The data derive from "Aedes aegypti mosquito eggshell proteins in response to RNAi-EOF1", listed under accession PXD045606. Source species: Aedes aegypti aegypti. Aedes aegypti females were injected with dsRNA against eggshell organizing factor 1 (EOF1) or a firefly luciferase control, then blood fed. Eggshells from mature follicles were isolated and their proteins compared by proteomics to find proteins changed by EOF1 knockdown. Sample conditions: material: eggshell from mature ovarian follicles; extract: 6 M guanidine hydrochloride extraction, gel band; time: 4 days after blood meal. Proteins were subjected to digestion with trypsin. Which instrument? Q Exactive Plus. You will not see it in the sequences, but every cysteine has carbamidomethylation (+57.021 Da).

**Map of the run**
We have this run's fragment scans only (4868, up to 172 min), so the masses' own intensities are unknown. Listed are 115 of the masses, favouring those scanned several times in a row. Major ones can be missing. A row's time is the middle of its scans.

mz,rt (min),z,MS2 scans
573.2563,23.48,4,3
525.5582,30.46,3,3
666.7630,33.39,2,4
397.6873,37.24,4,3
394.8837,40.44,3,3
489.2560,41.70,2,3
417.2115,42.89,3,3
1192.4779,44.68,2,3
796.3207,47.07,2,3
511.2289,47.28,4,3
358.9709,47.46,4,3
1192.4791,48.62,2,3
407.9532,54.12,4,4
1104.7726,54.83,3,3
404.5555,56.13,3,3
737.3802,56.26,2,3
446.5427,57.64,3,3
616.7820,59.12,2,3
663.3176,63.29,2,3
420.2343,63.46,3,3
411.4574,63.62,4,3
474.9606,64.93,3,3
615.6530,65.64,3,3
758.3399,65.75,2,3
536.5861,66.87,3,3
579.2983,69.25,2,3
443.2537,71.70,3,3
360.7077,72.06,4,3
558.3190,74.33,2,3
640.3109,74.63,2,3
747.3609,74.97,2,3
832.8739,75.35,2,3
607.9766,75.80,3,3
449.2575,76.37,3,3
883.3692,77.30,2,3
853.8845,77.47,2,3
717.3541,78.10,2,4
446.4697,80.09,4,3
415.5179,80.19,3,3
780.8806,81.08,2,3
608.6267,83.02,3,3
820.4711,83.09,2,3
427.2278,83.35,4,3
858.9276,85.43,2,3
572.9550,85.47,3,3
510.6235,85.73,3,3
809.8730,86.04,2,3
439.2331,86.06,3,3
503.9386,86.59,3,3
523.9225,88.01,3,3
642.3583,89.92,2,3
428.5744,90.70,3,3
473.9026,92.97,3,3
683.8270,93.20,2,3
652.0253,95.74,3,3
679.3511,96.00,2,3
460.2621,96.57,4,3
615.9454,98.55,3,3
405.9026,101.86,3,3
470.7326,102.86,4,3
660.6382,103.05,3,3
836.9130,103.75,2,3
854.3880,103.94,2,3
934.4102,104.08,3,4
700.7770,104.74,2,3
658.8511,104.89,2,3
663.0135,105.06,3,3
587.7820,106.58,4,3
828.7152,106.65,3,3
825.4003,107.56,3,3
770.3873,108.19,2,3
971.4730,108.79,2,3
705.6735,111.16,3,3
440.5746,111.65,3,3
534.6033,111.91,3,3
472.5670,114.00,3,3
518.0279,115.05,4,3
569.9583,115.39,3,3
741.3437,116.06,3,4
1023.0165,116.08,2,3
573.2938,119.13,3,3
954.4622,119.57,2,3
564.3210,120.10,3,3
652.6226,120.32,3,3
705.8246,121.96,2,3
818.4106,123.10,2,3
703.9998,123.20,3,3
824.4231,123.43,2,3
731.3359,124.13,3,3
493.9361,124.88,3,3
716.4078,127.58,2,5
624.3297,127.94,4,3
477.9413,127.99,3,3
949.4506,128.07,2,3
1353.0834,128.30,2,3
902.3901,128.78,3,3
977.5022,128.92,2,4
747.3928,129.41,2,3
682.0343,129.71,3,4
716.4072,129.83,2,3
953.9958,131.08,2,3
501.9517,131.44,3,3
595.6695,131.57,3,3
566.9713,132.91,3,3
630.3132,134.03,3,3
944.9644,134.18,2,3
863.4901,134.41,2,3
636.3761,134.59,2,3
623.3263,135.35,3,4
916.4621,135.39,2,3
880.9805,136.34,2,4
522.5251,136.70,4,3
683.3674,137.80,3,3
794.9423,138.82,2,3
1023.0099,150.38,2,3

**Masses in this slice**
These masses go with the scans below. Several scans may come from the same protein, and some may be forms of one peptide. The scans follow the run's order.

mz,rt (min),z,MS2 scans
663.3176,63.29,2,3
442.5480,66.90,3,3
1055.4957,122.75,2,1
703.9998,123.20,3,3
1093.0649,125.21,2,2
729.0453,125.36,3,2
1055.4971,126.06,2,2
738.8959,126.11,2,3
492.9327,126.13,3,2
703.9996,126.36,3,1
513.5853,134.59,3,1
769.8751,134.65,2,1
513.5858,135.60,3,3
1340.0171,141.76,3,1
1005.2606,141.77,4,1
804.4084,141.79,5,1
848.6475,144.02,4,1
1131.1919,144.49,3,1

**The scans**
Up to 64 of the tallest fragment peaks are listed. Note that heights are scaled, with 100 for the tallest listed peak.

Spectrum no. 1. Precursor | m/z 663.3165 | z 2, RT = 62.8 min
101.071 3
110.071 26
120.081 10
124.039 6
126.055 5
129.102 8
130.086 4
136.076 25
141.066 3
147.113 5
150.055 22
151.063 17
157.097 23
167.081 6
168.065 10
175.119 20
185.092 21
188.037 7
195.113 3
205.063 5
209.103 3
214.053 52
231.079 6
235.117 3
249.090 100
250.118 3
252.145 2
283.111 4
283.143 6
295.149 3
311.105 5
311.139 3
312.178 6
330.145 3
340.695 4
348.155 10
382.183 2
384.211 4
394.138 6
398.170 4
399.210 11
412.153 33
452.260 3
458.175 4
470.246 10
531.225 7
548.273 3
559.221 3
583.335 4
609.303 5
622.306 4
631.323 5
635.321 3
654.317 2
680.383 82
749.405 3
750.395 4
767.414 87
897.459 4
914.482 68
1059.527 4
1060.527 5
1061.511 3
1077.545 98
Fragment annotation: {"y1": 175.12, "y2": 312.18, "y3": 399.21, "y4": 470.25, "y5": 583.34, "y6": 680.38, "y6++": 340.70, "y7": 767.41, "y7++": 384.21, "y8": 914.48, "y9": 1077.55, "b2": 249.09, "b3": 412.15, "b4": 559.22, "y2-NH3": 295.15, "y3-NH3": 382.18, "y7-H2O": 749.41, "y7-NH3": 750.40, "y8-NH3": 897.46, "y9-H2O": 1059.53, "y9-NH3": 1060.53, "b2-CH4SO": 185.09, "b2-H2O": 231.08, "b3-CH4SO": 348.16, "b3-H2O": 394.14, "a4": 531.23, "precursor-CH4SO++": 631.32, "precursor-H2O++": 654.32, "internal M[Oxidation]Y-CO": 283.11, "internal YF-CO": 283.14, "internal M[Oxidation]Y": 311.11, "internal YF": 311.14, "internal YFS": 398.17, "internal M[Oxidation]YF": 458.18, "imm(H)": 110.07, "imm(F)": 120.08, "imm(Y)": 136.08}
What it could be:
1. TM[Oxidation]YFSPLASHR, 0.99
Protein: Protein yellow (AaeL_AAEL006830, Q174P5)

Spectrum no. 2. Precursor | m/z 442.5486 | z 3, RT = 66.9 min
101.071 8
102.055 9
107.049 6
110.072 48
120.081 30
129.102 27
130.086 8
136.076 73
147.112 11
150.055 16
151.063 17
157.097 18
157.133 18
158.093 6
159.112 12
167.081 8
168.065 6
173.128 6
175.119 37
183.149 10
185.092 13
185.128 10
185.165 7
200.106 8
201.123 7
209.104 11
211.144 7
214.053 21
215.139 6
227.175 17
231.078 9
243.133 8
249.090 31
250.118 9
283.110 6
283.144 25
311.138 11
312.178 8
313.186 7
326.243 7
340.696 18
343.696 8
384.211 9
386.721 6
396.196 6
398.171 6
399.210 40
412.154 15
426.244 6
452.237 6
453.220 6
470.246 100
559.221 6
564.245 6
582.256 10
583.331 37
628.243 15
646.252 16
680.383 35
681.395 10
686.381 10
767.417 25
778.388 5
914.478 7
The same neutral mass as scan 1, at another charge, but 4 min later. The peaks in common include scan 1's y3, y4, y5, y6, y6++, y7, y7++ and y8.
Fragment annotation: {"y1": 175.12, "y2": 312.18, "y3": 399.21, "y3++": 200.11, "y4": 470.25, "y5": 583.33, "y6": 680.38, "y6++": 340.70, "y7": 767.42, "y7++": 384.21, "y8": 914.48, "b2": 249.09, "b3": 412.15, "b4": 559.22, "b5": 646.25, "y1-NH3": 158.09, "y4-H2O": 452.24, "y4-NH3": 453.22, "b2-CH4SO": 185.09, "b2-H2O": 231.08, "b5-CH4SO": 582.26, "b5-H2O": 628.24, "internal LA-CO": 157.13, "internal PL-CO": 183.15, "internal LA": 185.13, "internal PL": 211.14, "internal YF-CO": 283.14, "internal YF": 311.14, "internal YFS": 398.17, "imm(H)": 110.07, "imm(F)": 120.08, "imm(Y)": 136.08}
What it could be:
1. TM[Oxidation]YFSPLASHR, 0.99
Protein: Protein yellow (AaeL_AAEL006830, Q174P5)

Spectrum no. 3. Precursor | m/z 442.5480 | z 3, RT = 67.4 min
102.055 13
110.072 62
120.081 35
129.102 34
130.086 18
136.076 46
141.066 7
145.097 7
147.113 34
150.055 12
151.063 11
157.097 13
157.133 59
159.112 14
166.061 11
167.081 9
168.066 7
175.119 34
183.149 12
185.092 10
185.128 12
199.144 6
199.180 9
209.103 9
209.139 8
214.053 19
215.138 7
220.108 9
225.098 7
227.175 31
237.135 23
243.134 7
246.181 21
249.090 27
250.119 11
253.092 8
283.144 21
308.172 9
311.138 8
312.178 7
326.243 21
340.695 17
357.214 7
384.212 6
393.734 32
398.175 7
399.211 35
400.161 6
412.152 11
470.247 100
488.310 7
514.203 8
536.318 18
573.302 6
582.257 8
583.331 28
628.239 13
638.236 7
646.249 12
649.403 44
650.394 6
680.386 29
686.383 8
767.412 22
The same precursor as scan 2. The peaks in common include scan 2's y2, y3, y4, y5, y6, y6++, y7 and y7++.
Fragment annotation: {"y1": 175.12, "y2": 312.18, "y3": 399.21, "y4": 470.25, "y5": 583.33, "y6": 680.39, "y6++": 340.70, "y7": 767.41, "y7++": 384.21, "b2": 249.09, "b3": 412.15, "b5": 646.25, "b2-CH4SO": 185.09, "b5-CH4SO": 582.26, "b5-H2O": 628.24, "internal LA-CO": 157.13, "internal LA": 185.13, "internal SH": 225.10, "internal YF-CO": 283.14, "internal YF": 311.14, "imm(H)": 110.07, "imm(F)": 120.08, "imm(Y)": 136.08}
What it could be:
1. TM[Oxidation]YFSPLASHR, 0.99
Protein: Protein yellow (AaeL_AAEL006830, Q174P5)

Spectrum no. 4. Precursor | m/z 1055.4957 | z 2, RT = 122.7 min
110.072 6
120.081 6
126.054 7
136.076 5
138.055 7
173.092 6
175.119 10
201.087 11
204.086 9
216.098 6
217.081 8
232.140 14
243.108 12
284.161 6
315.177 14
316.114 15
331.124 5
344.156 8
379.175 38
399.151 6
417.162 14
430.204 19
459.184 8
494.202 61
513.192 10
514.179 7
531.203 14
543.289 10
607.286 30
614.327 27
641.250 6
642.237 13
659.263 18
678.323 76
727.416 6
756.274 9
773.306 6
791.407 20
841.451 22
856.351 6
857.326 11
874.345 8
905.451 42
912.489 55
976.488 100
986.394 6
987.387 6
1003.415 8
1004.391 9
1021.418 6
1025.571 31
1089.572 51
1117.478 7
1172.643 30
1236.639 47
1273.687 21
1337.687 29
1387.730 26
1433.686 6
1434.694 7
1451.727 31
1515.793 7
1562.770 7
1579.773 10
Fragment annotation: {"y1": 175.12, "y2": 232.14, "y3": 379.18, "y4": 494.20, "y5": 607.29, "y6": 678.32, "y7": 791.41, "y8": 905.45, "y9": 976.49, "y10": 1089.57, "y11": 1236.64, "y12": 1337.69, "y13": 1451.73, "b2": 201.09, "b3": 316.11, "b4": 417.16, "b5": 531.20, "b6": 659.26, "b7": 773.31, "b8": 874.35, "b9": 1021.42, "y3-CH4SO": 315.18, "y4-CH4SO": 430.20, "y5-CH4SO": 543.29, "y6-CH4SO": 614.33, "y8-CH4SO": 841.45, "y9-CH4SO": 912.49, "y10-CH4SO": 1025.57, "y11-CH4SO": 1172.64, "y12-CH4SO": 1273.69, "y13-CH4SO": 1387.73, "y13-NH3": 1434.69, "y14-CH4SO": 1515.79, "y14-NH3": 1562.77, "b4-H2O": 399.15, "b5-H2O": 513.19, "b5-NH3": 514.18, "b6-H2O": 641.25, "b6-NH3": 642.24, "b7-NH3": 756.27, "b8-NH3": 857.33, "b9-H2O": 1003.42, "b9-NH3": 1004.39, "b10-NH3": 1117.48, "a2": 173.09, "internal TN": 216.10, "internal DT": 217.08, "internal NQ": 243.11, "internal DTN": 331.12, "internal TNQ": 344.16, "internal DTNQ": 459.18, "imm(F)": 120.08}
What it could be:
1. AEDTNQNTFIANIAIDM[Oxidation]GR, 0.99
Protein: Protein yellow (AaeL_AAEL006830, Q174P5)

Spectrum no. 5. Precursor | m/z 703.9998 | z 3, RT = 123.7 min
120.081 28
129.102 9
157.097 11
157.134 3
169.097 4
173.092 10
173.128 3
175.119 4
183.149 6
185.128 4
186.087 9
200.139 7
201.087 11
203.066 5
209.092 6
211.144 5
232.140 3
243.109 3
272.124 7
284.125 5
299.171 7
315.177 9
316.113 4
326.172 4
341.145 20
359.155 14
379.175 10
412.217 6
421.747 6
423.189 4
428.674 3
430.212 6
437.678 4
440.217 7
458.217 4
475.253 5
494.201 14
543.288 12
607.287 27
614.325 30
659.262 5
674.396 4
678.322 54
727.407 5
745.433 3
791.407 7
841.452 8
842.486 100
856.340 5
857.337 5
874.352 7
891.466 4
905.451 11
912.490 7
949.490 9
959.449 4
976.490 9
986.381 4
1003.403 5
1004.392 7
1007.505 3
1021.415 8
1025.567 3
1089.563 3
The same neutral mass as scan 4, at another charge. Shared peaks include that scan's y3, y4, y5, y6, y7, y8, y9 and y10.
Fragment annotation: {"y1": 175.12, "y2": 232.14, "y3": 379.18, "y4": 494.20, "y5": 607.29, "y6": 678.32, "y7": 791.41, "y8": 905.45, "y9": 976.49, "y10": 1089.56, "b2": 201.09, "b3": 316.11, "b6": 659.26, "b8": 874.35, "b9": 1021.42, "y3-CH4SO": 315.18, "y5-CH4SO": 543.29, "y6-CH4SO": 614.33, "y7-CH4SO": 727.41, "y8-CH4SO": 841.45, "y9-CH4SO": 912.49, "y10-CH4SO": 1025.57, "b8-H2O": 856.34, "b9-H2O": 1003.40, "b9-NH3": 1004.39, "a2": 173.09, "internal IAN": 299.17, "imm(F)": 120.08, "b8-H2O isotope": 857.34}
What it could be:
1. AEDTNQNTFIANIAIDM[Oxidation]GR, 0.99
Protein: Protein yellow (AaeL_AAEL006830, Q174P5)

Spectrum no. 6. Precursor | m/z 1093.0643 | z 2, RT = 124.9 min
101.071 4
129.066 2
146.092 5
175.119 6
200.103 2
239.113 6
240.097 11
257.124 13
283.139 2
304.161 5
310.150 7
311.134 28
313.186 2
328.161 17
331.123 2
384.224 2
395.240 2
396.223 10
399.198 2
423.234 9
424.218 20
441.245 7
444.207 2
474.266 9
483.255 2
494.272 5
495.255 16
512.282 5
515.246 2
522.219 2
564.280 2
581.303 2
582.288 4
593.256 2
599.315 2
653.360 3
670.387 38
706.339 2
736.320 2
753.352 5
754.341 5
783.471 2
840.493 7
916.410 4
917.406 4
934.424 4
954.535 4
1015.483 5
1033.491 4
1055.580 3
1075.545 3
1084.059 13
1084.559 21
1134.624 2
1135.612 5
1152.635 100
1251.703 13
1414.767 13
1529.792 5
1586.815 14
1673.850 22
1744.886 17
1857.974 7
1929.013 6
Fragment annotation: {"y1": 175.12, "y2": 304.16, "y4": 474.27, "y6": 670.39, "y7": 783.47, "y8": 840.49, "y9": 954.54, "y10": 1055.58, "y11": 1152.64, "y12": 1251.70, "y13": 1414.77, "y14": 1529.79, "y15": 1586.82, "y16": 1673.85, "y17": 1744.89, "y18": 1857.97, "y19": 1929.01, "b2": 257.12, "b3": 328.16, "b4": 441.25, "b5": 512.28, "b6": 599.32, "b9": 934.42, "b10": 1033.49, "y6-NH3": 653.36, "y11-H2O": 1134.62, "y11-NH3": 1135.61, "b2-H2O": 239.11, "b2-NH3": 240.10, "b3-H2O": 310.15, "b3-NH3": 311.13, "b4-H2O": 423.23, "b4-NH3": 424.22, "b5-H2O": 494.27, "b5-NH3": 495.26, "b6-H2O": 581.30, "b6-NH3": 582.29, "b8-H2O": 753.35, "b8-NH3": 754.34, "b9-H2O": 916.41, "b9-NH3": 917.41, "b10-H2O": 1015.48, "a1": 101.07, "precursor-H2O++": 1084.06, "precursor-NH3++": 1084.56, "internal QA": 200.10, "internal QAL": 313.19, "internal ASGD": 331.12, "internal QALA": 384.22, "internal PTNGL": 483.26}
What it could be:
1. QQALASGDYVPTNGLPVGIER, 0.99
Protein: Protein yellow (AaeL_AAEL006830, Q174P5)

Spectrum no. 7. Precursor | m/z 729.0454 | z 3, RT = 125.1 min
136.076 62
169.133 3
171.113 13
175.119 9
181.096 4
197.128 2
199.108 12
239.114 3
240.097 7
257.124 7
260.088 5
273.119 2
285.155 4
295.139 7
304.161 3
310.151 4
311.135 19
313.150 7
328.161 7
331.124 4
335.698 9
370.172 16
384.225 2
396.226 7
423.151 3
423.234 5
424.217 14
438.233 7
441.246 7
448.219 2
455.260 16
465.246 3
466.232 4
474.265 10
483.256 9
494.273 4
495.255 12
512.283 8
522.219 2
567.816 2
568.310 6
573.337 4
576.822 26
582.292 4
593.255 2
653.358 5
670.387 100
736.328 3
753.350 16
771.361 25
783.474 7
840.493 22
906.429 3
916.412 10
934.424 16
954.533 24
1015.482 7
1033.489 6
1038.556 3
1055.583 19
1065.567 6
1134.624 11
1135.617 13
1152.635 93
Same neutral mass as scan 6, in a different charge state and at about the same time. Recurring here: scan 6's y2, y4, y6, y7, y8, y9, y10 and y11.
Fragment annotation: {"y1": 175.12, "y2": 304.16, "y4": 474.27, "y5": 573.34, "y6": 670.39, "y6++": 335.70, "y7": 783.47, "y8": 840.49, "y9": 954.53, "y10": 1055.58, "y11": 1152.64, "y11++": 576.82, "b2": 257.12, "b3": 328.16, "b4": 441.25, "b5": 512.28, "b8": 771.36, "b9": 934.42, "b10": 1033.49, "y6-NH3": 653.36, "y10-NH3": 1038.56, "y11-H2O": 1134.62, "y11-NH3": 1135.62, "y11-H2O++": 567.82, "y11-NH3++": 568.31, "b2-H2O": 239.11, "b2-NH3": 240.10, "b3-H2O": 310.15, "b3-NH3": 311.14, "b4-H2O": 423.23, "b4-NH3": 424.22, "b5-H2O": 494.27, "b5-NH3": 495.26, "b6-NH3": 582.29, "b8-H2O": 753.35, "b9-H2O": 916.41, "b10-H2O": 1015.48, "a9": 906.43, "internal VP-CO": 169.13, "internal GL": 171.11, "internal PT-H2O": 181.10, "internal VP": 197.13, "internal PT": 199.11, "internal SGD": 260.09, "internal TNG": 273.12, "internal NGL": 285.16, "internal PTN-H2O": 295.14, "internal PTN": 313.15, "internal ASGD": 331.12, "internal PTNG": 370.17, "internal QALA": 384.23, "internal SGDY": 423.15, "internal PTNGL": 483.26, "imm(Y)": 136.08}
What it could be:
1. QQALASGDYVPTNGLPVGIER, 0.99
Protein: Protein yellow (AaeL_AAEL006830, Q174P5)

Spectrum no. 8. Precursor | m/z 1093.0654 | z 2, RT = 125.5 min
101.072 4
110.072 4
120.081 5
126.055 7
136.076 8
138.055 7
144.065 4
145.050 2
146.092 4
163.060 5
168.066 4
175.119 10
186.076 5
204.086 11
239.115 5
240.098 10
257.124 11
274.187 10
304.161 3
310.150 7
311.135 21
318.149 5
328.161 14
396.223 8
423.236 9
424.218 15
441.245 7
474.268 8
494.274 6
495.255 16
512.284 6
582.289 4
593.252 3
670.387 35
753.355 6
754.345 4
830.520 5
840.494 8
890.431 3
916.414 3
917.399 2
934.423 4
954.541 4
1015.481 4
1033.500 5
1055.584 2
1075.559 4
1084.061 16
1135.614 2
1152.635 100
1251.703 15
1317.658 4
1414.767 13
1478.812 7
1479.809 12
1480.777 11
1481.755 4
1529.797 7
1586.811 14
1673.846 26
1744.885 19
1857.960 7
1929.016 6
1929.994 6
The same neutral mass as scan 7, at another charge and at about the same time. Shared peaks include scan 7's y1, y2, y4, y6, y8, y9, y10 and y11.
Fragment annotation: {"y1": 175.12, "y2": 304.16, "y4": 474.27, "y6": 670.39, "y8": 840.49, "y9": 954.54, "y10": 1055.58, "y11": 1152.64, "y12": 1251.70, "y13": 1414.77, "y14": 1529.80, "y15": 1586.81, "y16": 1673.85, "y17": 1744.89, "y18": 1857.96, "y19": 1929.02, "b2": 257.12, "b3": 328.16, "b4": 441.25, "b5": 512.28, "b9": 934.42, "b10": 1033.50, "y11-NH3": 1135.61, "b2-H2O": 239.12, "b2-NH3": 240.10, "b3-H2O": 310.15, "b3-NH3": 311.14, "b4-H2O": 423.24, "b4-NH3": 424.22, "b5-H2O": 494.27, "b5-NH3": 495.26, "b6-NH3": 582.29, "b8-H2O": 753.36, "b9-H2O": 916.41, "b9-NH3": 917.40, "b10-H2O": 1015.48, "a1": 101.07, "precursor-H2O++": 1084.06, "imm(Y)": 136.08}
What it could be:
1. QQALASGDYVPTNGLPVGIER, 0.99
Protein: Protein yellow (AaeL_AAEL006830, Q174P5)

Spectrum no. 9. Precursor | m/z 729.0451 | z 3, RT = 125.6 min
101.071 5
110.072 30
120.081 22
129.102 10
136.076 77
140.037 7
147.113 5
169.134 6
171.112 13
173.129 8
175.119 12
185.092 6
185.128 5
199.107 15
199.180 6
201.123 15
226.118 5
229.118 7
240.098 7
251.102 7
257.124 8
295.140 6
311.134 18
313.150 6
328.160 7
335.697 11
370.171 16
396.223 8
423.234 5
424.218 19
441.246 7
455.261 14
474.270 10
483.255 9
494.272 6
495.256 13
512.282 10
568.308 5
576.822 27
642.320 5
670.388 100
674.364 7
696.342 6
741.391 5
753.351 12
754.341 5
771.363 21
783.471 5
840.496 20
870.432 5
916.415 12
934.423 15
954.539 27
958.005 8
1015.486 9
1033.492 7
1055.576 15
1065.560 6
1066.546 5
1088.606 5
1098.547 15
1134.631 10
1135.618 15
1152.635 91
Same neutral mass as scan 6, at another charge. Recurring here: scan 6's y1, y4, y6, y7, y8, y9, y10 and y11.
Fragment annotation: {"y1": 175.12, "y4": 474.27, "y6": 670.39, "y6++": 335.70, "y7": 783.47, "y8": 840.50, "y9": 954.54, "y10": 1055.58, "y11": 1152.64, "y11++": 576.82, "b2": 257.12, "b3": 328.16, "b4": 441.25, "b5": 512.28, "b8": 771.36, "b9": 934.42, "b10": 1033.49, "y11-H2O": 1134.63, "y11-NH3": 1135.62, "y11-NH3++": 568.31, "b2-NH3": 240.10, "b3-NH3": 311.13, "b4-H2O": 423.23, "b4-NH3": 424.22, "b5-H2O": 494.27, "b5-NH3": 495.26, "b8-H2O": 753.35, "b8-NH3": 754.34, "b9-H2O": 916.42, "b10-H2O": 1015.49, "a1": 101.07, "internal GL": 171.11, "internal AL": 185.13, "internal PT": 199.11, "internal PTN-H2O": 295.14, "internal PTN": 313.15, "internal PTNG": 370.17, "internal PTNGL": 483.26, "imm(Y)": 136.08}
What it could be:
1. QQALASGDYVPTNGLPVGIER, 0.99
Protein: Protein yellow (AaeL_AAEL006830, Q174P5)

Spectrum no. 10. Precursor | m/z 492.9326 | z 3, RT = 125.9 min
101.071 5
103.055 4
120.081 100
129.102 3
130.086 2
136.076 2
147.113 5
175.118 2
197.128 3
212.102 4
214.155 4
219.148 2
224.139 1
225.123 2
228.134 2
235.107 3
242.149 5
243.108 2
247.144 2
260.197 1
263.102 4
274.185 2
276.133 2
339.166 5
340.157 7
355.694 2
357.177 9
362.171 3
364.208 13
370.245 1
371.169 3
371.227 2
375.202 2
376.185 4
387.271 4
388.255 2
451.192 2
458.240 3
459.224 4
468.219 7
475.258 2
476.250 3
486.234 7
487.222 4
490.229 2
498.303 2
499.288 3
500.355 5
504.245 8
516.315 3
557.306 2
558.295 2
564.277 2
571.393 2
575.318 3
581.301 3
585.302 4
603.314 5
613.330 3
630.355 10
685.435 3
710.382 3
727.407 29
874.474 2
Fragment annotation: {"y1": 147.11, "y2": 260.20, "y3": 388.26, "y4": 516.32, "y5": 630.36, "y6": 727.41, "y6++": 364.21, "y7": 874.47, "b2": 242.15, "b3": 357.18, "b4": 504.25, "b5": 603.31, "y1-H2O": 129.10, "y1-NH3": 130.09, "y3-H2O": 370.25, "y3-NH3": 371.23, "y4-H2O": 498.30, "y4-NH3": 499.29, "y5-NH3": 613.33, "y6-NH3": 710.38, "y6-NH3++": 355.69, "b2-H2O": 224.14, "b2-NH3": 225.12, "b3-H2O": 339.17, "b4-H2O": 486.23, "b4-NH3": 487.22, "b5-H2O": 585.30, "a1": 101.07, "a2": 214.16, "a4": 476.25, "a5": 575.32, "internal PN": 212.10, "internal FV-CO": 219.15, "internal DF-CO": 235.11, "internal NQ": 243.11, "internal FV": 247.14, "internal DF": 263.10, "internal DFV": 362.17, "internal NQQ": 371.17, "internal LDF": 376.19, "internal VFPN": 458.24, "internal PNQQ": 468.22, "internal LDFV": 475.26, "internal PNQQL": 581.30, "imm(F)": 120.08}
What it could be:
1. QLDFVFPNQQLK, 0.99
Protein: Protein yellow (AaeL_AAEL006830, Q174P5)

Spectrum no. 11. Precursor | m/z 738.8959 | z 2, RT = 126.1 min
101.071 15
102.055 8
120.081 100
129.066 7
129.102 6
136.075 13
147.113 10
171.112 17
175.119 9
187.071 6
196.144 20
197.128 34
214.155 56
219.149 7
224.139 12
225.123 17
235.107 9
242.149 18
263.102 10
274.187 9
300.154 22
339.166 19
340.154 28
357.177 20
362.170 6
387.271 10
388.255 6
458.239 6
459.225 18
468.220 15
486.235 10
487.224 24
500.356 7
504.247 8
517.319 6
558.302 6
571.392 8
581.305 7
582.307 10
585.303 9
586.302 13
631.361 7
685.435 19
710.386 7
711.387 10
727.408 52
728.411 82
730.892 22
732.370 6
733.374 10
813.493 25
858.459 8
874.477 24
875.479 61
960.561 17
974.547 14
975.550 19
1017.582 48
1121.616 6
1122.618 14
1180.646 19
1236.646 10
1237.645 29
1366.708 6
The same neutral mass as scan 10, at another charge and at about the same time. Shared peaks include that scan's b2, b3, b4, y1, y3, y6 and y7.
Fragment annotation: {"y1": 147.11, "y3": 388.26, "y6": 727.41, "y7": 874.48, "b2": 242.15, "b3": 357.18, "b4": 504.25, "y1-H2O": 129.10, "y6-NH3": 710.39, "b2-H2O": 224.14, "b2-NH3": 225.12, "b3-H2O": 339.17, "b3-NH3": 340.15, "b4-H2O": 486.24, "b5-H2O": 585.30, "b6-H2O": 732.37, "a1": 101.07, "a2": 214.16, "internal DFV": 362.17, "internal VFPN": 458.24, "internal PNQQ": 468.22, "internal PNQQL": 581.31, "imm(F)": 120.08}
What it could be:
1. QLDFVFPNQQLK, 0.99
Protein: Protein yellow (AaeL_AAEL006830, Q174P5)

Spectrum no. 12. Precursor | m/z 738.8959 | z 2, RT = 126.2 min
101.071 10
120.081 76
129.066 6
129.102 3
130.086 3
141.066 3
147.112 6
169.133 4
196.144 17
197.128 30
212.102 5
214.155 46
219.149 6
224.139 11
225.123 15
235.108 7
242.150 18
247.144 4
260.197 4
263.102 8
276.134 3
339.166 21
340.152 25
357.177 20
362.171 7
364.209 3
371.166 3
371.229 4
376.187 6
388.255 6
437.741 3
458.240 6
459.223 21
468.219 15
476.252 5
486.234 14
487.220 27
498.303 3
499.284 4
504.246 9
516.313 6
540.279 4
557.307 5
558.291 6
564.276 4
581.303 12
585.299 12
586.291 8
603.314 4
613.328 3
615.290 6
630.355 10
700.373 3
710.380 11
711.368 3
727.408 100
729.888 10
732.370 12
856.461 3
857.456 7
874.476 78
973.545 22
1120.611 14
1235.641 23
Same precursor as scan 11 and at about the same time. The peaks in common include scan 11's b2, b3, b4, y1, y3, y6 and y7.
Fragment annotation: {"y1": 147.11, "y2": 260.20, "y3": 388.26, "y4": 516.31, "y5": 630.36, "y6": 727.41, "y6++": 364.21, "y7": 874.48, "y7++": 437.74, "y8": 973.55, "y9": 1120.61, "y10": 1235.64, "b2": 242.15, "b3": 357.18, "b4": 504.25, "b5": 603.31, "y1-H2O": 129.10, "y1-NH3": 130.09, "y3-NH3": 371.23, "y4-H2O": 498.30, "y4-NH3": 499.28, "y5-NH3": 613.33, "y6-NH3": 710.38, "y7-NH3": 857.46, "b2-H2O": 224.14, "b2-NH3": 225.12, "b3-H2O": 339.17, "b3-NH3": 340.15, "b4-H2O": 486.23, "b4-NH3": 487.22, "b5-H2O": 585.30, "b5-NH3": 586.29, "b6-H2O": 732.37, "a1": 101.07, "a2": 214.16, "a4": 476.25, "precursor-H2O++": 729.89, "internal PN": 212.10, "internal FV-CO": 219.15, "internal DF-CO": 235.11, "internal FV": 247.14, "internal DF": 263.10, "internal DFV": 362.17, "internal NQQ": 371.17, "internal LDF": 376.19, "internal VFPN": 458.24, "internal PNQQ": 468.22, "internal PNQQL": 581.30, "imm(F)": 120.08}
What it could be:
1. QLDFVFPNQQLK, 0.99
Protein: Protein yellow (AaeL_AAEL006830, Q174P5)

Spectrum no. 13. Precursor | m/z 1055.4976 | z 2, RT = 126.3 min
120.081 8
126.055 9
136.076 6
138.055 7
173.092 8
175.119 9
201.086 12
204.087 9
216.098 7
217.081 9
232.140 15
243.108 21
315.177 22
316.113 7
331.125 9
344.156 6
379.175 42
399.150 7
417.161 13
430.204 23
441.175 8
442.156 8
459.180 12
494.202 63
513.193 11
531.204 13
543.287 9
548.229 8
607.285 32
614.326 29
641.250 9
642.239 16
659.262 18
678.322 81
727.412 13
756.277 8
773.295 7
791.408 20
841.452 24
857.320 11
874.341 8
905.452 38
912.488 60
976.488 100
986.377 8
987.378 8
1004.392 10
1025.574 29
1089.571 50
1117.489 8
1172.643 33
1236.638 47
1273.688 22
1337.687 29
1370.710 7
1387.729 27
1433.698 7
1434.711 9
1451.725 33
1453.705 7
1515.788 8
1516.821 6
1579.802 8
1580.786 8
Same neutral mass as scan 5, in a different charge state, but 3 min later. Recurring here: that scan's y3, y4, y5, y6, y7, y8, y9 and y10.
Fragment annotation: {"y1": 175.12, "y2": 232.14, "y3": 379.18, "y4": 494.20, "y5": 607.29, "y6": 678.32, "y7": 791.41, "y8": 905.45, "y9": 976.49, "y10": 1089.57, "y11": 1236.64, "y12": 1337.69, "y13": 1451.73, "b2": 201.09, "b3": 316.11, "b4": 417.16, "b5": 531.20, "b6": 659.26, "y3-CH4SO": 315.18, "y4-CH4SO": 430.20, "y5-CH4SO": 543.29, "y6-CH4SO": 614.33, "y7-CH4SO": 727.41, "y8-CH4SO": 841.45, "y9-CH4SO": 912.49, "y10-CH4SO": 1025.57, "y11-CH4SO": 1172.64, "y12-CH4SO": 1273.69, "y13-CH4SO": 1387.73, "y13-NH3": 1434.71, "y14-CH4SO": 1515.79, "b4-H2O": 399.15, "b5-H2O": 513.19, "b6-H2O": 641.25, "b6-NH3": 642.24, "b7-NH3": 756.28, "b8-NH3": 857.32, "b9-NH3": 1004.39, "a2": 173.09, "internal TN": 216.10, "internal DT": 217.08, "internal NQ": 243.11, "internal DTN": 331.13, "internal TNQ": 344.16, "internal DTNQ": 459.18, "imm(F)": 120.08}
What it could be:
1. AEDTNQNTFIANIAIDM[Oxidation]GR, 0.99
Protein: Protein yellow (AaeL_AAEL006830, Q174P5)

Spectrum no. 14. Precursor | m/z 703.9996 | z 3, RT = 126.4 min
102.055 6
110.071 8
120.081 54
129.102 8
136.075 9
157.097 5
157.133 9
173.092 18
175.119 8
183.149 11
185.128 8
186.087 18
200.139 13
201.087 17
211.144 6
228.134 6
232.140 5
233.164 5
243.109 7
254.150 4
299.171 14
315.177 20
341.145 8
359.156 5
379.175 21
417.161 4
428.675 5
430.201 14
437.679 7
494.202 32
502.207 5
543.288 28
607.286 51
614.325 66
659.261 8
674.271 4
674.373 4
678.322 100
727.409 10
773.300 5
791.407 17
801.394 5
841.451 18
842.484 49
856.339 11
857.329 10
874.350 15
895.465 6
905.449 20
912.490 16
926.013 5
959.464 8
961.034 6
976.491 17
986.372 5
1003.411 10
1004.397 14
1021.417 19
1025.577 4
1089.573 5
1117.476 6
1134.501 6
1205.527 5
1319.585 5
Same neutral mass as scan 4, in a different charge state, but 4 min later. Recurring here: scan 4's y3, y4, y5, y6, y7, y8, y9 and y10.
Fragment annotation: {"y1": 175.12, "y2": 232.14, "y3": 379.18, "y4": 494.20, "y5": 607.29, "y6": 678.32, "y7": 791.41, "y8": 905.45, "y9": 976.49, "y10": 1089.57, "b2": 201.09, "b4": 417.16, "b6": 659.26, "b7": 773.30, "b8": 874.35, "b9": 1021.42, "b10": 1134.50, "b12": 1319.59, "y3-CH4SO": 315.18, "y4-CH4SO": 430.20, "y5-CH4SO": 543.29, "y6-CH4SO": 614.33, "y7-CH4SO": 727.41, "y8-CH4SO": 841.45, "y9-CH4SO": 912.49, "y9-NH3": 959.46, "y10-CH4SO": 1025.58, "b8-H2O": 856.34, "b8-NH3": 857.33, "b9-H2O": 1003.41, "b9-NH3": 1004.40, "b10-NH3": 1117.48, "a2": 173.09, "internal IA-CO": 157.13, "internal IA": 185.13, "internal AN": 186.09, "internal NI-CO": 200.14, "internal NI": 228.13, "internal NQ": 243.11, "internal IAN": 299.17, "imm(E)": 102.06, "imm(F)": 120.08}
What it could be:
1. AEDTNQNTFIANIAIDM[Oxidation]GR, 0.99
Protein: Protein yellow (AaeL_AAEL006830, Q174P5)

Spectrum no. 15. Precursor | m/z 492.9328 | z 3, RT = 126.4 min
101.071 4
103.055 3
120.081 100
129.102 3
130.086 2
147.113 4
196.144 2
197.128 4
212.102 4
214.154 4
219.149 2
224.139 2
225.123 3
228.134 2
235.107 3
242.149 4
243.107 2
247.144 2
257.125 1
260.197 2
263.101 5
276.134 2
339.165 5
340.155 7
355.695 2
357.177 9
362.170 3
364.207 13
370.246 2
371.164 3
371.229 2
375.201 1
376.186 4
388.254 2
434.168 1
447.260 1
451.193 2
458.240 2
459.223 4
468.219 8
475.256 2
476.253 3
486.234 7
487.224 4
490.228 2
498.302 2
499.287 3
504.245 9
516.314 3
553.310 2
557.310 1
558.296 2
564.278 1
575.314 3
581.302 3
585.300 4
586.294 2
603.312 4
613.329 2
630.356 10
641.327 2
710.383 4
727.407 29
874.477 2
The same precursor as scan 10. The peaks in common include scan 10's y1, y2, y3, y4, y5, y6, y6++ and y7.
Fragment annotation: {"y1": 147.11, "y2": 260.20, "y3": 388.25, "y4": 516.31, "y5": 630.36, "y6": 727.41, "y6++": 364.21, "y7": 874.48, "b2": 242.15, "b3": 357.18, "b4": 504.25, "b5": 603.31, "y1-H2O": 129.10, "y1-NH3": 130.09, "y3-H2O": 370.25, "y3-NH3": 371.23, "y4-H2O": 498.30, "y4-NH3": 499.29, "y5-NH3": 613.33, "y6-NH3": 710.38, "y6-NH3++": 355.70, "b2-H2O": 224.14, "b2-NH3": 225.12, "b3-H2O": 339.17, "b4-H2O": 486.23, "b5-H2O": 585.30, "a1": 101.07, "a2": 214.15, "a4": 476.25, "a5": 575.31, "internal PN": 212.10, "internal FV-CO": 219.15, "internal DF-CO": 235.11, "internal NQ": 243.11, "internal FV": 247.14, "internal QQ": 257.13, "internal DF": 263.10, "internal DFV": 362.17, "internal NQQ": 371.16, "internal LDF": 376.19, "internal VFPN": 458.24, "internal PNQQ": 468.22, "internal LDFV": 475.26, "internal PNQQL": 581.30, "imm(F)": 120.08}
What it could be:
1. QLDFVFPNQQLK, 0.99
Protein: Protein yellow (AaeL_AAEL006830, Q174P5)

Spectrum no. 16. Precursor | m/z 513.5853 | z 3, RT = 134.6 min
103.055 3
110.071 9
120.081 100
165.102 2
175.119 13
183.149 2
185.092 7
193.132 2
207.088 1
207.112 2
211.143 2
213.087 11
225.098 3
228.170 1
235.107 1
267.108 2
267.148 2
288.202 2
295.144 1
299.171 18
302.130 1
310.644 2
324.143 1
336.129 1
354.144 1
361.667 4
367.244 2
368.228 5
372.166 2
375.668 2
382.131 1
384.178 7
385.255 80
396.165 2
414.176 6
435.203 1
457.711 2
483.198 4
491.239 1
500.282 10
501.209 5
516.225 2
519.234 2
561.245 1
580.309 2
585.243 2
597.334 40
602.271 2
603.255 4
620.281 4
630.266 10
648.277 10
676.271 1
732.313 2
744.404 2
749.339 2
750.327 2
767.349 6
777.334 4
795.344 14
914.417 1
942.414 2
Fragment annotation: {"y1": 175.12, "y2": 288.20, "y3": 385.26, "y3++": 193.13, "y4": 500.28, "y5": 597.33, "y5++": 299.17, "y6": 744.40, "b3": 414.18, "b4": 501.21, "b5": 648.28, "b6": 795.34, "b7": 942.41, "y3-H2O": 367.24, "y3-NH3": 368.23, "y5-NH3": 580.31, "b3-H2O": 396.17, "b4-H2O": 483.20, "b5-H2O": 630.27, "b6-H2O": 777.33, "a5": 620.28, "a6": 767.35, "a7": 914.42, "internal PL-CO": 183.15, "internal PD-CO": 185.09, "internal HS-H2O": 207.09, "internal SF-CO": 207.11, "internal PL": 211.14, "internal PD": 213.09, "internal HS": 225.10, "internal SF": 235.11, "internal EH": 267.11, "internal FF-CO": 267.15, "internal FF": 295.14, "internal HSF": 372.17, "internal HSFF": 519.23, "imm(H)": 110.07, "imm(F)": 120.08}
What it could be:
1. FEHSFFFPDPLR, 0.99
Protein: Protein yellow (AaeL_AAEL006830, Q174P5)

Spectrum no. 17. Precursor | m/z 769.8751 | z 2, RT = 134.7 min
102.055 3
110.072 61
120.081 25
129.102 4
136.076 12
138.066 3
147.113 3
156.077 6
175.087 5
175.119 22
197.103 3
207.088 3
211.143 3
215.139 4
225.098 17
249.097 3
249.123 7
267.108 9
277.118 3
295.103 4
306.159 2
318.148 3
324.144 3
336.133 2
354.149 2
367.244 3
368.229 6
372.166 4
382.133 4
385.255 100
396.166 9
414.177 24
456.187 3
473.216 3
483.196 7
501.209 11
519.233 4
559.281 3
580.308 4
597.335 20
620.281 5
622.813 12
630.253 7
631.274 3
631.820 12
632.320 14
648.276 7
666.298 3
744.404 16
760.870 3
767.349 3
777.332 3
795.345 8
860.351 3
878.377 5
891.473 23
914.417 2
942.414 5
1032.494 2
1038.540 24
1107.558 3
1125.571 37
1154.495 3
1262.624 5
The same neutral mass as scan 16, at another charge and at about the same time. Recurring here: scan 16's b4, b5, b6, b7, y1, y3, y5 and y6.
Fragment annotation: {"y1": 175.12, "y3": 385.26, "y5": 597.34, "y6": 744.40, "y7": 891.47, "y8": 1038.54, "y9": 1125.57, "y10": 1262.62, "y10++": 631.82, "b2": 277.12, "b3": 414.18, "b4": 501.21, "b5": 648.28, "b6": 795.35, "b7": 942.41, "b9": 1154.50, "y3-H2O": 367.24, "y3-NH3": 368.23, "y5-NH3": 580.31, "y9-H2O": 1107.56, "y10-H2O++": 622.81, "b3-H2O": 396.17, "b4-H2O": 483.20, "b6-H2O": 777.33, "a2": 249.12, "a4": 473.22, "a5": 620.28, "a6": 767.35, "a7": 914.42, "precursor-H2O++": 760.87, "internal HS-CO": 197.10, "internal HS-H2O": 207.09, "internal PL": 211.14, "internal HS": 225.10, "internal EH-H2O": 249.10, "internal EH": 267.11, "internal HSF": 372.17, "internal HSFF": 519.23, "imm(E)": 102.06, "imm(H)": 110.07, "imm(F)": 120.08, "y10++ isotope": 632.32}
What it could be:
1. FEHSFFFPDPLR, 0.99
Protein: Protein yellow (AaeL_AAEL006830, Q174P5)

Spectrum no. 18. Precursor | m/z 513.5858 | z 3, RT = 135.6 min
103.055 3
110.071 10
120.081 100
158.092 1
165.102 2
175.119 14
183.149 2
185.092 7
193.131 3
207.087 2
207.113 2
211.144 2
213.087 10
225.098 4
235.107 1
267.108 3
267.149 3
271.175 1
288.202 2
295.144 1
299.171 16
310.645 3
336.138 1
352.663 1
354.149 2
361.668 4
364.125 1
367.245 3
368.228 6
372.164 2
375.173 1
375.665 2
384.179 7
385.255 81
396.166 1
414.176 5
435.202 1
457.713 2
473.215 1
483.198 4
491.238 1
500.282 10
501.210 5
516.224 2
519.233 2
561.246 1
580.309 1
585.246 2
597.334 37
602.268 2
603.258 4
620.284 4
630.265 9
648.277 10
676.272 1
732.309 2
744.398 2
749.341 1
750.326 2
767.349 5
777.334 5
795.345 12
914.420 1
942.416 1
The same neutral mass as scan 17, in a different charge state. Recurring here: that scan's b4, b5, b6, b7, y1, y3, y5 and y6.
Fragment annotation: {"y1": 175.12, "y2": 288.20, "y3": 385.26, "y3++": 193.13, "y4": 500.28, "y5": 597.33, "y5++": 299.17, "y6": 744.40, "b3": 414.18, "b4": 501.21, "b5": 648.28, "b6": 795.35, "b7": 942.42, "y1-NH3": 158.09, "y2-NH3": 271.18, "y3-H2O": 367.25, "y3-NH3": 368.23, "y5-NH3": 580.31, "b3-H2O": 396.17, "b4-H2O": 483.20, "b5-H2O": 630.27, "b6-H2O": 777.33, "a4": 473.22, "a5": 620.28, "a6": 767.35, "a7": 914.42, "internal PL-CO": 183.15, "internal PD-CO": 185.09, "internal HS-H2O": 207.09, "internal SF-CO": 207.11, "internal PL": 211.14, "internal PD": 213.09, "internal HS": 225.10, "internal SF": 235.11, "internal EH": 267.11, "internal FF-CO": 267.15, "internal FF": 295.14, "internal HSF": 372.16, "internal HSFF": 519.23, "imm(H)": 110.07, "imm(F)": 120.08}
What it could be:
1. FEHSFFFPDPLR, 0.99
Protein: Protein yellow (AaeL_AAEL006830, Q174P5)

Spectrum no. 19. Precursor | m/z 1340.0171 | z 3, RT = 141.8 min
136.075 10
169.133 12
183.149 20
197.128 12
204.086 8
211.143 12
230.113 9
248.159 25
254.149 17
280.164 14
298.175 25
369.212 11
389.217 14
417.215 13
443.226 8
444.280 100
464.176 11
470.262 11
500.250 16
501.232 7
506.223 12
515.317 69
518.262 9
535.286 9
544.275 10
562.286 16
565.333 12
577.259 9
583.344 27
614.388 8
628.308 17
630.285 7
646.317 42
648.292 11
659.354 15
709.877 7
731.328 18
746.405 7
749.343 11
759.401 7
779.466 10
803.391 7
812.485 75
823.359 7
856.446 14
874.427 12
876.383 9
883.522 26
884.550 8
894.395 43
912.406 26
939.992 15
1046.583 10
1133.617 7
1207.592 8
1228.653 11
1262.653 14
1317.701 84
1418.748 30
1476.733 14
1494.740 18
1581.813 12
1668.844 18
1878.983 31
Fragment annotation: {"y2": 248.16, "y4": 444.28, "y5": 515.32, "y6": 614.39, "y8": 812.49, "y9": 883.52, "y10": 1046.58, "y11": 1133.62, "y13": 1317.70, "y13++": 659.35, "y14": 1418.75, "y14++": 709.88, "y15": 1581.81, "y16": 1668.84, "y18": 1878.98, "y18++": 939.99, "y24++": 1262.65, "b5": 464.18, "b6": 577.26, "b7": 648.29, "b8": 749.34, "b9": 912.41, "b15": 1494.74, "b7-H2O": 630.29, "b8-H2O": 731.33, "b9-H2O": 894.40, "b15-H2O": 1476.73, "internal PV-CO": 169.13, "internal LP-CO": 183.15, "internal PV": 197.13, "internal LP": 211.14, "internal TQ": 230.11, "internal PVG": 254.15, "internal PIS-H2O": 280.16, "internal PIS": 298.18, "internal APTV": 369.21, "internal PVGY": 417.22, "internal PGTTL": 470.26, "internal PSSYA": 506.22, "internal PVGYT": 518.26, "internal PISYT": 562.29, "internal PTVAPV": 565.33, "internal PGTTLL": 583.34, "internal PVGYTQ": 646.32, "imm(Y)": 136.08}
What it could be:
1. FGGSDLATYPGTTLLPVGYTQPISYTPSSYAPTVAPVTK, 0.99
Protein: a variant or close relative of Protein yellow (AaeL_AAEL006830, Q174P5)

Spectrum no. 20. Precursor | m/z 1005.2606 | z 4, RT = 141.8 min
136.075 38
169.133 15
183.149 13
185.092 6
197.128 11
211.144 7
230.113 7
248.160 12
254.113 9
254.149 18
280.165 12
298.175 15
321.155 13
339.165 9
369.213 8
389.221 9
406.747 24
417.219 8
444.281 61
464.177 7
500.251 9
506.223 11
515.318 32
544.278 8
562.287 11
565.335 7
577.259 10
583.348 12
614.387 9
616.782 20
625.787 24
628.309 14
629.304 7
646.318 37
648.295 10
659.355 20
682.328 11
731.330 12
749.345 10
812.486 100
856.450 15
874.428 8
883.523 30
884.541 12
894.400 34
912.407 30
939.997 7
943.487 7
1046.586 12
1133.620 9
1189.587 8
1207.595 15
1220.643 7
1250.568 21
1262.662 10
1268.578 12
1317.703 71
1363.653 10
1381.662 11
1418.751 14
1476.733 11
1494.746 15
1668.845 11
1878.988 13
Same neutral mass as scan 19, in a different charge state and at about the same time. The peaks in common include scan 19's y10, y11, y13, y13++, y14, y16, y18 and y18++.
Fragment annotation: {"y2": 248.16, "y4": 444.28, "y5": 515.32, "y6": 614.39, "y8": 812.49, "y8++": 406.75, "y9": 883.52, "y10": 1046.59, "y11": 1133.62, "y12": 1220.64, "y13": 1317.70, "y13++": 659.36, "y14": 1418.75, "y16": 1668.85, "y18": 1878.99, "y18++": 940.00, "b5": 464.18, "b6": 577.26, "b7": 648.30, "b8": 749.35, "b9": 912.41, "b13": 1268.58, "b14": 1381.66, "b15": 1494.75, "b8-H2O": 731.33, "b9-H2O": 894.40, "b13-H2O": 1250.57, "b14-H2O": 1363.65, "b15-H2O": 1476.73, "internal PV-CO": 169.13, "internal LP-CO": 183.15, "internal PS": 185.09, "internal PV": 197.13, "internal LP": 211.14, "internal TQ": 230.11, "internal PVG": 254.15, "internal PIS-H2O": 280.17, "internal PIS": 298.18, "internal APTV": 369.21, "internal PSSYA": 506.22, "internal PISYT": 562.29, "internal PTVAPV": 565.34, "internal PGTTLL": 583.35, "internal PVGYTQ": 646.32, "imm(Y)": 136.08}
What it could be:
1. FGGSDLATYPGTTLLPVGYTQPISYTPSSYAPTVAPVTK, 0.99
Protein: a variant or close relative of Protein yellow (AaeL_AAEL006830, Q174P5)

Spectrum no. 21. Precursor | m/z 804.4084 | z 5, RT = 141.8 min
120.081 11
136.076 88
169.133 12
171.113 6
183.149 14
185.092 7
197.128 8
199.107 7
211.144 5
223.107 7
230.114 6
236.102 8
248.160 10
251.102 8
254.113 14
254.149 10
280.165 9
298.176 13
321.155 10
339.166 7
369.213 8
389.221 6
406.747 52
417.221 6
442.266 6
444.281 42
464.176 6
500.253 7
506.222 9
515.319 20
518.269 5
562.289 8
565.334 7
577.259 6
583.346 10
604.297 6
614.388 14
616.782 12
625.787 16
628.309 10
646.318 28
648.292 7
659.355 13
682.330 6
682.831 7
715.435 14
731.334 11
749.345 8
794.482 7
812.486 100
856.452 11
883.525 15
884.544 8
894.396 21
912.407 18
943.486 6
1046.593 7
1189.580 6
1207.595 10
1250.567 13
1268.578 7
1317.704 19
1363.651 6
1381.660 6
Same neutral mass as scan 20, in a different charge state and at about the same time. Shared peaks include that scan's y5, y6, y8, y8++, y9, y10, y13 and y13++.
Fragment annotation: {"y2": 248.16, "y4": 444.28, "y5": 515.32, "y6": 614.39, "y7": 715.44, "y8": 812.49, "y8++": 406.75, "y9": 883.53, "y9++": 442.27, "y10": 1046.59, "y13": 1317.70, "y13++": 659.36, "b5": 464.18, "b6": 577.26, "b7": 648.29, "b8": 749.35, "b9": 912.41, "b13": 1268.58, "b14": 1381.66, "y8-H2O": 794.48, "b8-H2O": 731.33, "b9-H2O": 894.40, "b13-H2O": 1250.57, "b14-H2O": 1363.65, "internal PV-CO": 169.13, "internal VA": 171.11, "internal LP-CO": 183.15, "internal PS": 185.09, "internal PV": 197.13, "internal TP": 199.11, "internal LP": 211.14, "internal SY-CO": 223.11, "internal TQ": 230.11, "internal SY": 251.10, "internal PVG": 254.15, "internal PIS-H2O": 280.17, "internal PIS": 298.18, "internal APTV": 369.21, "internal PSSYA": 506.22, "internal PISYT": 562.29, "internal PTVAPV": 565.33, "internal PGTTLL": 583.35, "internal PVGYTQ": 646.32, "imm(F)": 120.08, "imm(Y)": 136.08}
What it could be:
1. FGGSDLATYPGTTLLPVGYTQPISYTPSSYAPTVAPVTK, 0.90
Protein: a variant or close relative of Protein yellow (AaeL_AAEL006830, Q174P5)

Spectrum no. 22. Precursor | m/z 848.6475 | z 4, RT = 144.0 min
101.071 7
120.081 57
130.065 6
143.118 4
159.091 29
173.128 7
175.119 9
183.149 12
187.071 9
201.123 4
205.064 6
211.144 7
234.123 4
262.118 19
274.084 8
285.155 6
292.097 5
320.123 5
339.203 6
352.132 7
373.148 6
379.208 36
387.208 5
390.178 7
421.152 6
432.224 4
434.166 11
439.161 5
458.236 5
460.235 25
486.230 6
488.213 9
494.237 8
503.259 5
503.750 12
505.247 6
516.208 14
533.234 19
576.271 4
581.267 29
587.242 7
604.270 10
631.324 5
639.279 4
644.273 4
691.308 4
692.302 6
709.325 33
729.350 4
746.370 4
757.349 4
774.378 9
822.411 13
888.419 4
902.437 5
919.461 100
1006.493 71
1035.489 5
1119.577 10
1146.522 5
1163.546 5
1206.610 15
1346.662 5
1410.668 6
Fragment annotation: {"y1": 175.12, "y3": 379.21, "y4": 494.24, "y5": 581.27, "y6": 709.33, "y7": 822.41, "y8": 919.46, "y8++": 460.24, "y9": 1006.49, "y9++": 503.75, "y10": 1119.58, "y11": 1206.61, "y13": 1410.67, "b3": 320.12, "b4": 434.17, "b5": 533.23, "b6": 604.27, "b8": 774.38, "b9": 888.42, "b10": 1035.49, "b11": 1163.55, "y6-H2O": 691.31, "y6-NH3": 692.30, "y8-NH3": 902.44, "y13-CH4SO": 1346.66, "b5-NH3": 516.21, "b6-NH3": 587.24, "b7-NH3": 644.27, "b8-NH3": 757.35, "b11-NH3": 1146.52, "internal SL-CO": 173.13, "internal PL-CO": 183.15, "internal GE": 187.07, "internal SL": 201.12, "internal GM[Oxidation]": 205.06, "internal PL": 211.14, "internal FN-CO": 234.12, "internal FN": 262.12, "internal GM[Oxidation]S-H2O": 274.08, "internal NVA": 285.16, "internal GM[Oxidation]S": 292.10, "internal PLQ": 339.20, "internal FGM[Oxidation]": 352.13, "internal WGE": 373.15, "internal NFQ": 390.18, "internal FNVA": 432.22, "internal FGM[Oxidation]S": 439.16, "internal LNFQ": 503.26, "imm(Q)": 101.07, "imm(F)": 120.08, "imm(W)": 159.09}
What it could be:
1. GDFNVAGLNFQWGEEGIFGM[Oxidation]SLSPLQSDGFR, 0.99
Protein: Protein yellow (AaeL_AAEL006830, Q174P5)

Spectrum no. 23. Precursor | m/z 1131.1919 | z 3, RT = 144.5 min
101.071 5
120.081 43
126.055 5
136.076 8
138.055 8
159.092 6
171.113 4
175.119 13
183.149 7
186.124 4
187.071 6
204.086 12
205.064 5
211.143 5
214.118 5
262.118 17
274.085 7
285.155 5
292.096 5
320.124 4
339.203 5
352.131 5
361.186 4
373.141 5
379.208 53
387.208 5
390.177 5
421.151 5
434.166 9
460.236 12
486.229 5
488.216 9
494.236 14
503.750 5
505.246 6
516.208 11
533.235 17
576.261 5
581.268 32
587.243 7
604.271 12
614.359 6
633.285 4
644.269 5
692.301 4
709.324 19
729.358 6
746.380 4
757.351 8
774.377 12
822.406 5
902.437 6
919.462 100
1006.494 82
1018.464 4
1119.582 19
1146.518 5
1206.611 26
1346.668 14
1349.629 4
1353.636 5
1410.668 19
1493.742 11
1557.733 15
The same neutral mass as scan 22, at another charge and at about the same time. The peaks in common include scan 22's y7, y8, y8++, y9, y9++, y10, y11 and y13.
Fragment annotation: {"y1": 175.12, "y3": 379.21, "y4": 494.24, "y5": 581.27, "y6": 709.32, "y7": 822.41, "y8": 919.46, "y8++": 460.24, "y9": 1006.49, "y9++": 503.75, "y10": 1119.58, "y11": 1206.61, "y12": 1353.64, "y13": 1410.67, "y14": 1557.73, "b3": 320.12, "b4": 434.17, "b5": 533.24, "b6": 604.27, "b8": 774.38, "b12": 1349.63, "y6-NH3": 692.30, "y8-NH3": 902.44, "y13-CH4SO": 1346.67, "y14-CH4SO": 1493.74, "b5-NH3": 516.21, "b6-NH3": 587.24, "b7-NH3": 644.27, "b8-NH3": 757.35, "b10-NH3": 1018.46, "b11-NH3": 1146.52, "a8": 746.38, "internal VA": 171.11, "internal PL-CO": 183.15, "internal NV-CO": 186.12, "internal GE": 187.07, "internal GM[Oxidation]": 205.06, "internal PL": 211.14, "internal NV": 214.12, "internal FN": 262.12, "internal GM[Oxidation]S-H2O": 274.09, "internal NVA": 285.16, "internal GM[Oxidation]S": 292.10, "internal PLQ": 339.20, "internal FGM[Oxidation]": 352.13, "internal FNV": 361.19, "internal NFQ": 390.18, "imm(Q)": 101.07, "imm(F)": 120.08, "imm(W)": 159.09}
What it could be:
1. GDFNVAGLNFQWGEEGIFGM[Oxidation]SLSPLQSDGFR, 0.99
Protein: Protein yellow (AaeL_AAEL006830, Q174P5)

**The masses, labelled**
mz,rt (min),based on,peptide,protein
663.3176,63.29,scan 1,TM[Oxidation]YFSPLASHR,Protein yellow (Q174P5)
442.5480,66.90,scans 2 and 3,TM[Oxidation]YFSPLASHR,Protein yellow (Q174P5)
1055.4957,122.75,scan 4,AEDTNQNTFIANIAIDM[Oxidation]GR,Protein yellow (Q174P5)
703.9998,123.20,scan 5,AEDTNQNTFIANIAIDM[Oxidation]GR,Protein yellow (Q174P5)
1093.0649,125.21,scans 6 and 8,QQALASGDYVPTNGLPVGIER,Protein yellow (Q174P5)
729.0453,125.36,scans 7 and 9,QQALASGDYVPTNGLPVGIER,Protein yellow (Q174P5)
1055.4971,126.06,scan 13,AEDTNQNTFIANIAIDM[Oxidation]GR,Protein yellow (Q174P5)
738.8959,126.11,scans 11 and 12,QLDFVFPNQQLK,Protein yellow (Q174P5)
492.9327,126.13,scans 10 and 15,QLDFVFPNQQLK,Protein yellow (Q174P5)
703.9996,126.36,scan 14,AEDTNQNTFIANIAIDM[Oxidation]GR,Protein yellow (Q174P5)
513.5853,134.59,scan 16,FEHSFFFPDPLR,Protein yellow (Q174P5)
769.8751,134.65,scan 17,FEHSFFFPDPLR,Protein yellow (Q174P5)
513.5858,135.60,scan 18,FEHSFFFPDPLR,Protein yellow (Q174P5)
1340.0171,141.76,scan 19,FGGSDLATYPGTTLLPVGYTQPISYTPSSYAPTVAPVTK,a variant or close relative of Protein yellow (Q174P5)
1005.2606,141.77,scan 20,FGGSDLATYPGTTLLPVGYTQPISYTPSSYAPTVAPVTK,a variant or close relative of Protein yellow (Q174P5)
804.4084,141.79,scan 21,FGGSDLATYPGTTLLPVGYTQPISYTPSSYAPTVAPVTK,a variant or close relative of Protein yellow (Q174P5)
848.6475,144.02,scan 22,GDFNVAGLNFQWGEEGIFGM[Oxidation]SLSPLQSDGFR,Protein yellow (Q174P5)
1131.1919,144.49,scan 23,GDFNVAGLNFQWGEEGIFGM[Oxidation]SLSPLQSDGFR,Protein yellow (Q174P5)

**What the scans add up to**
- Scans 1, 2, 3, 4, 5, 6, 7, 8, 9, 10, 11, 12, 13, 14, 15, 16, 17, 18, 19, 20, 21, 22 and 23: 7 peptides of Protein yellow (AaeL_AAEL006830, Q174P5) or of its close relatives.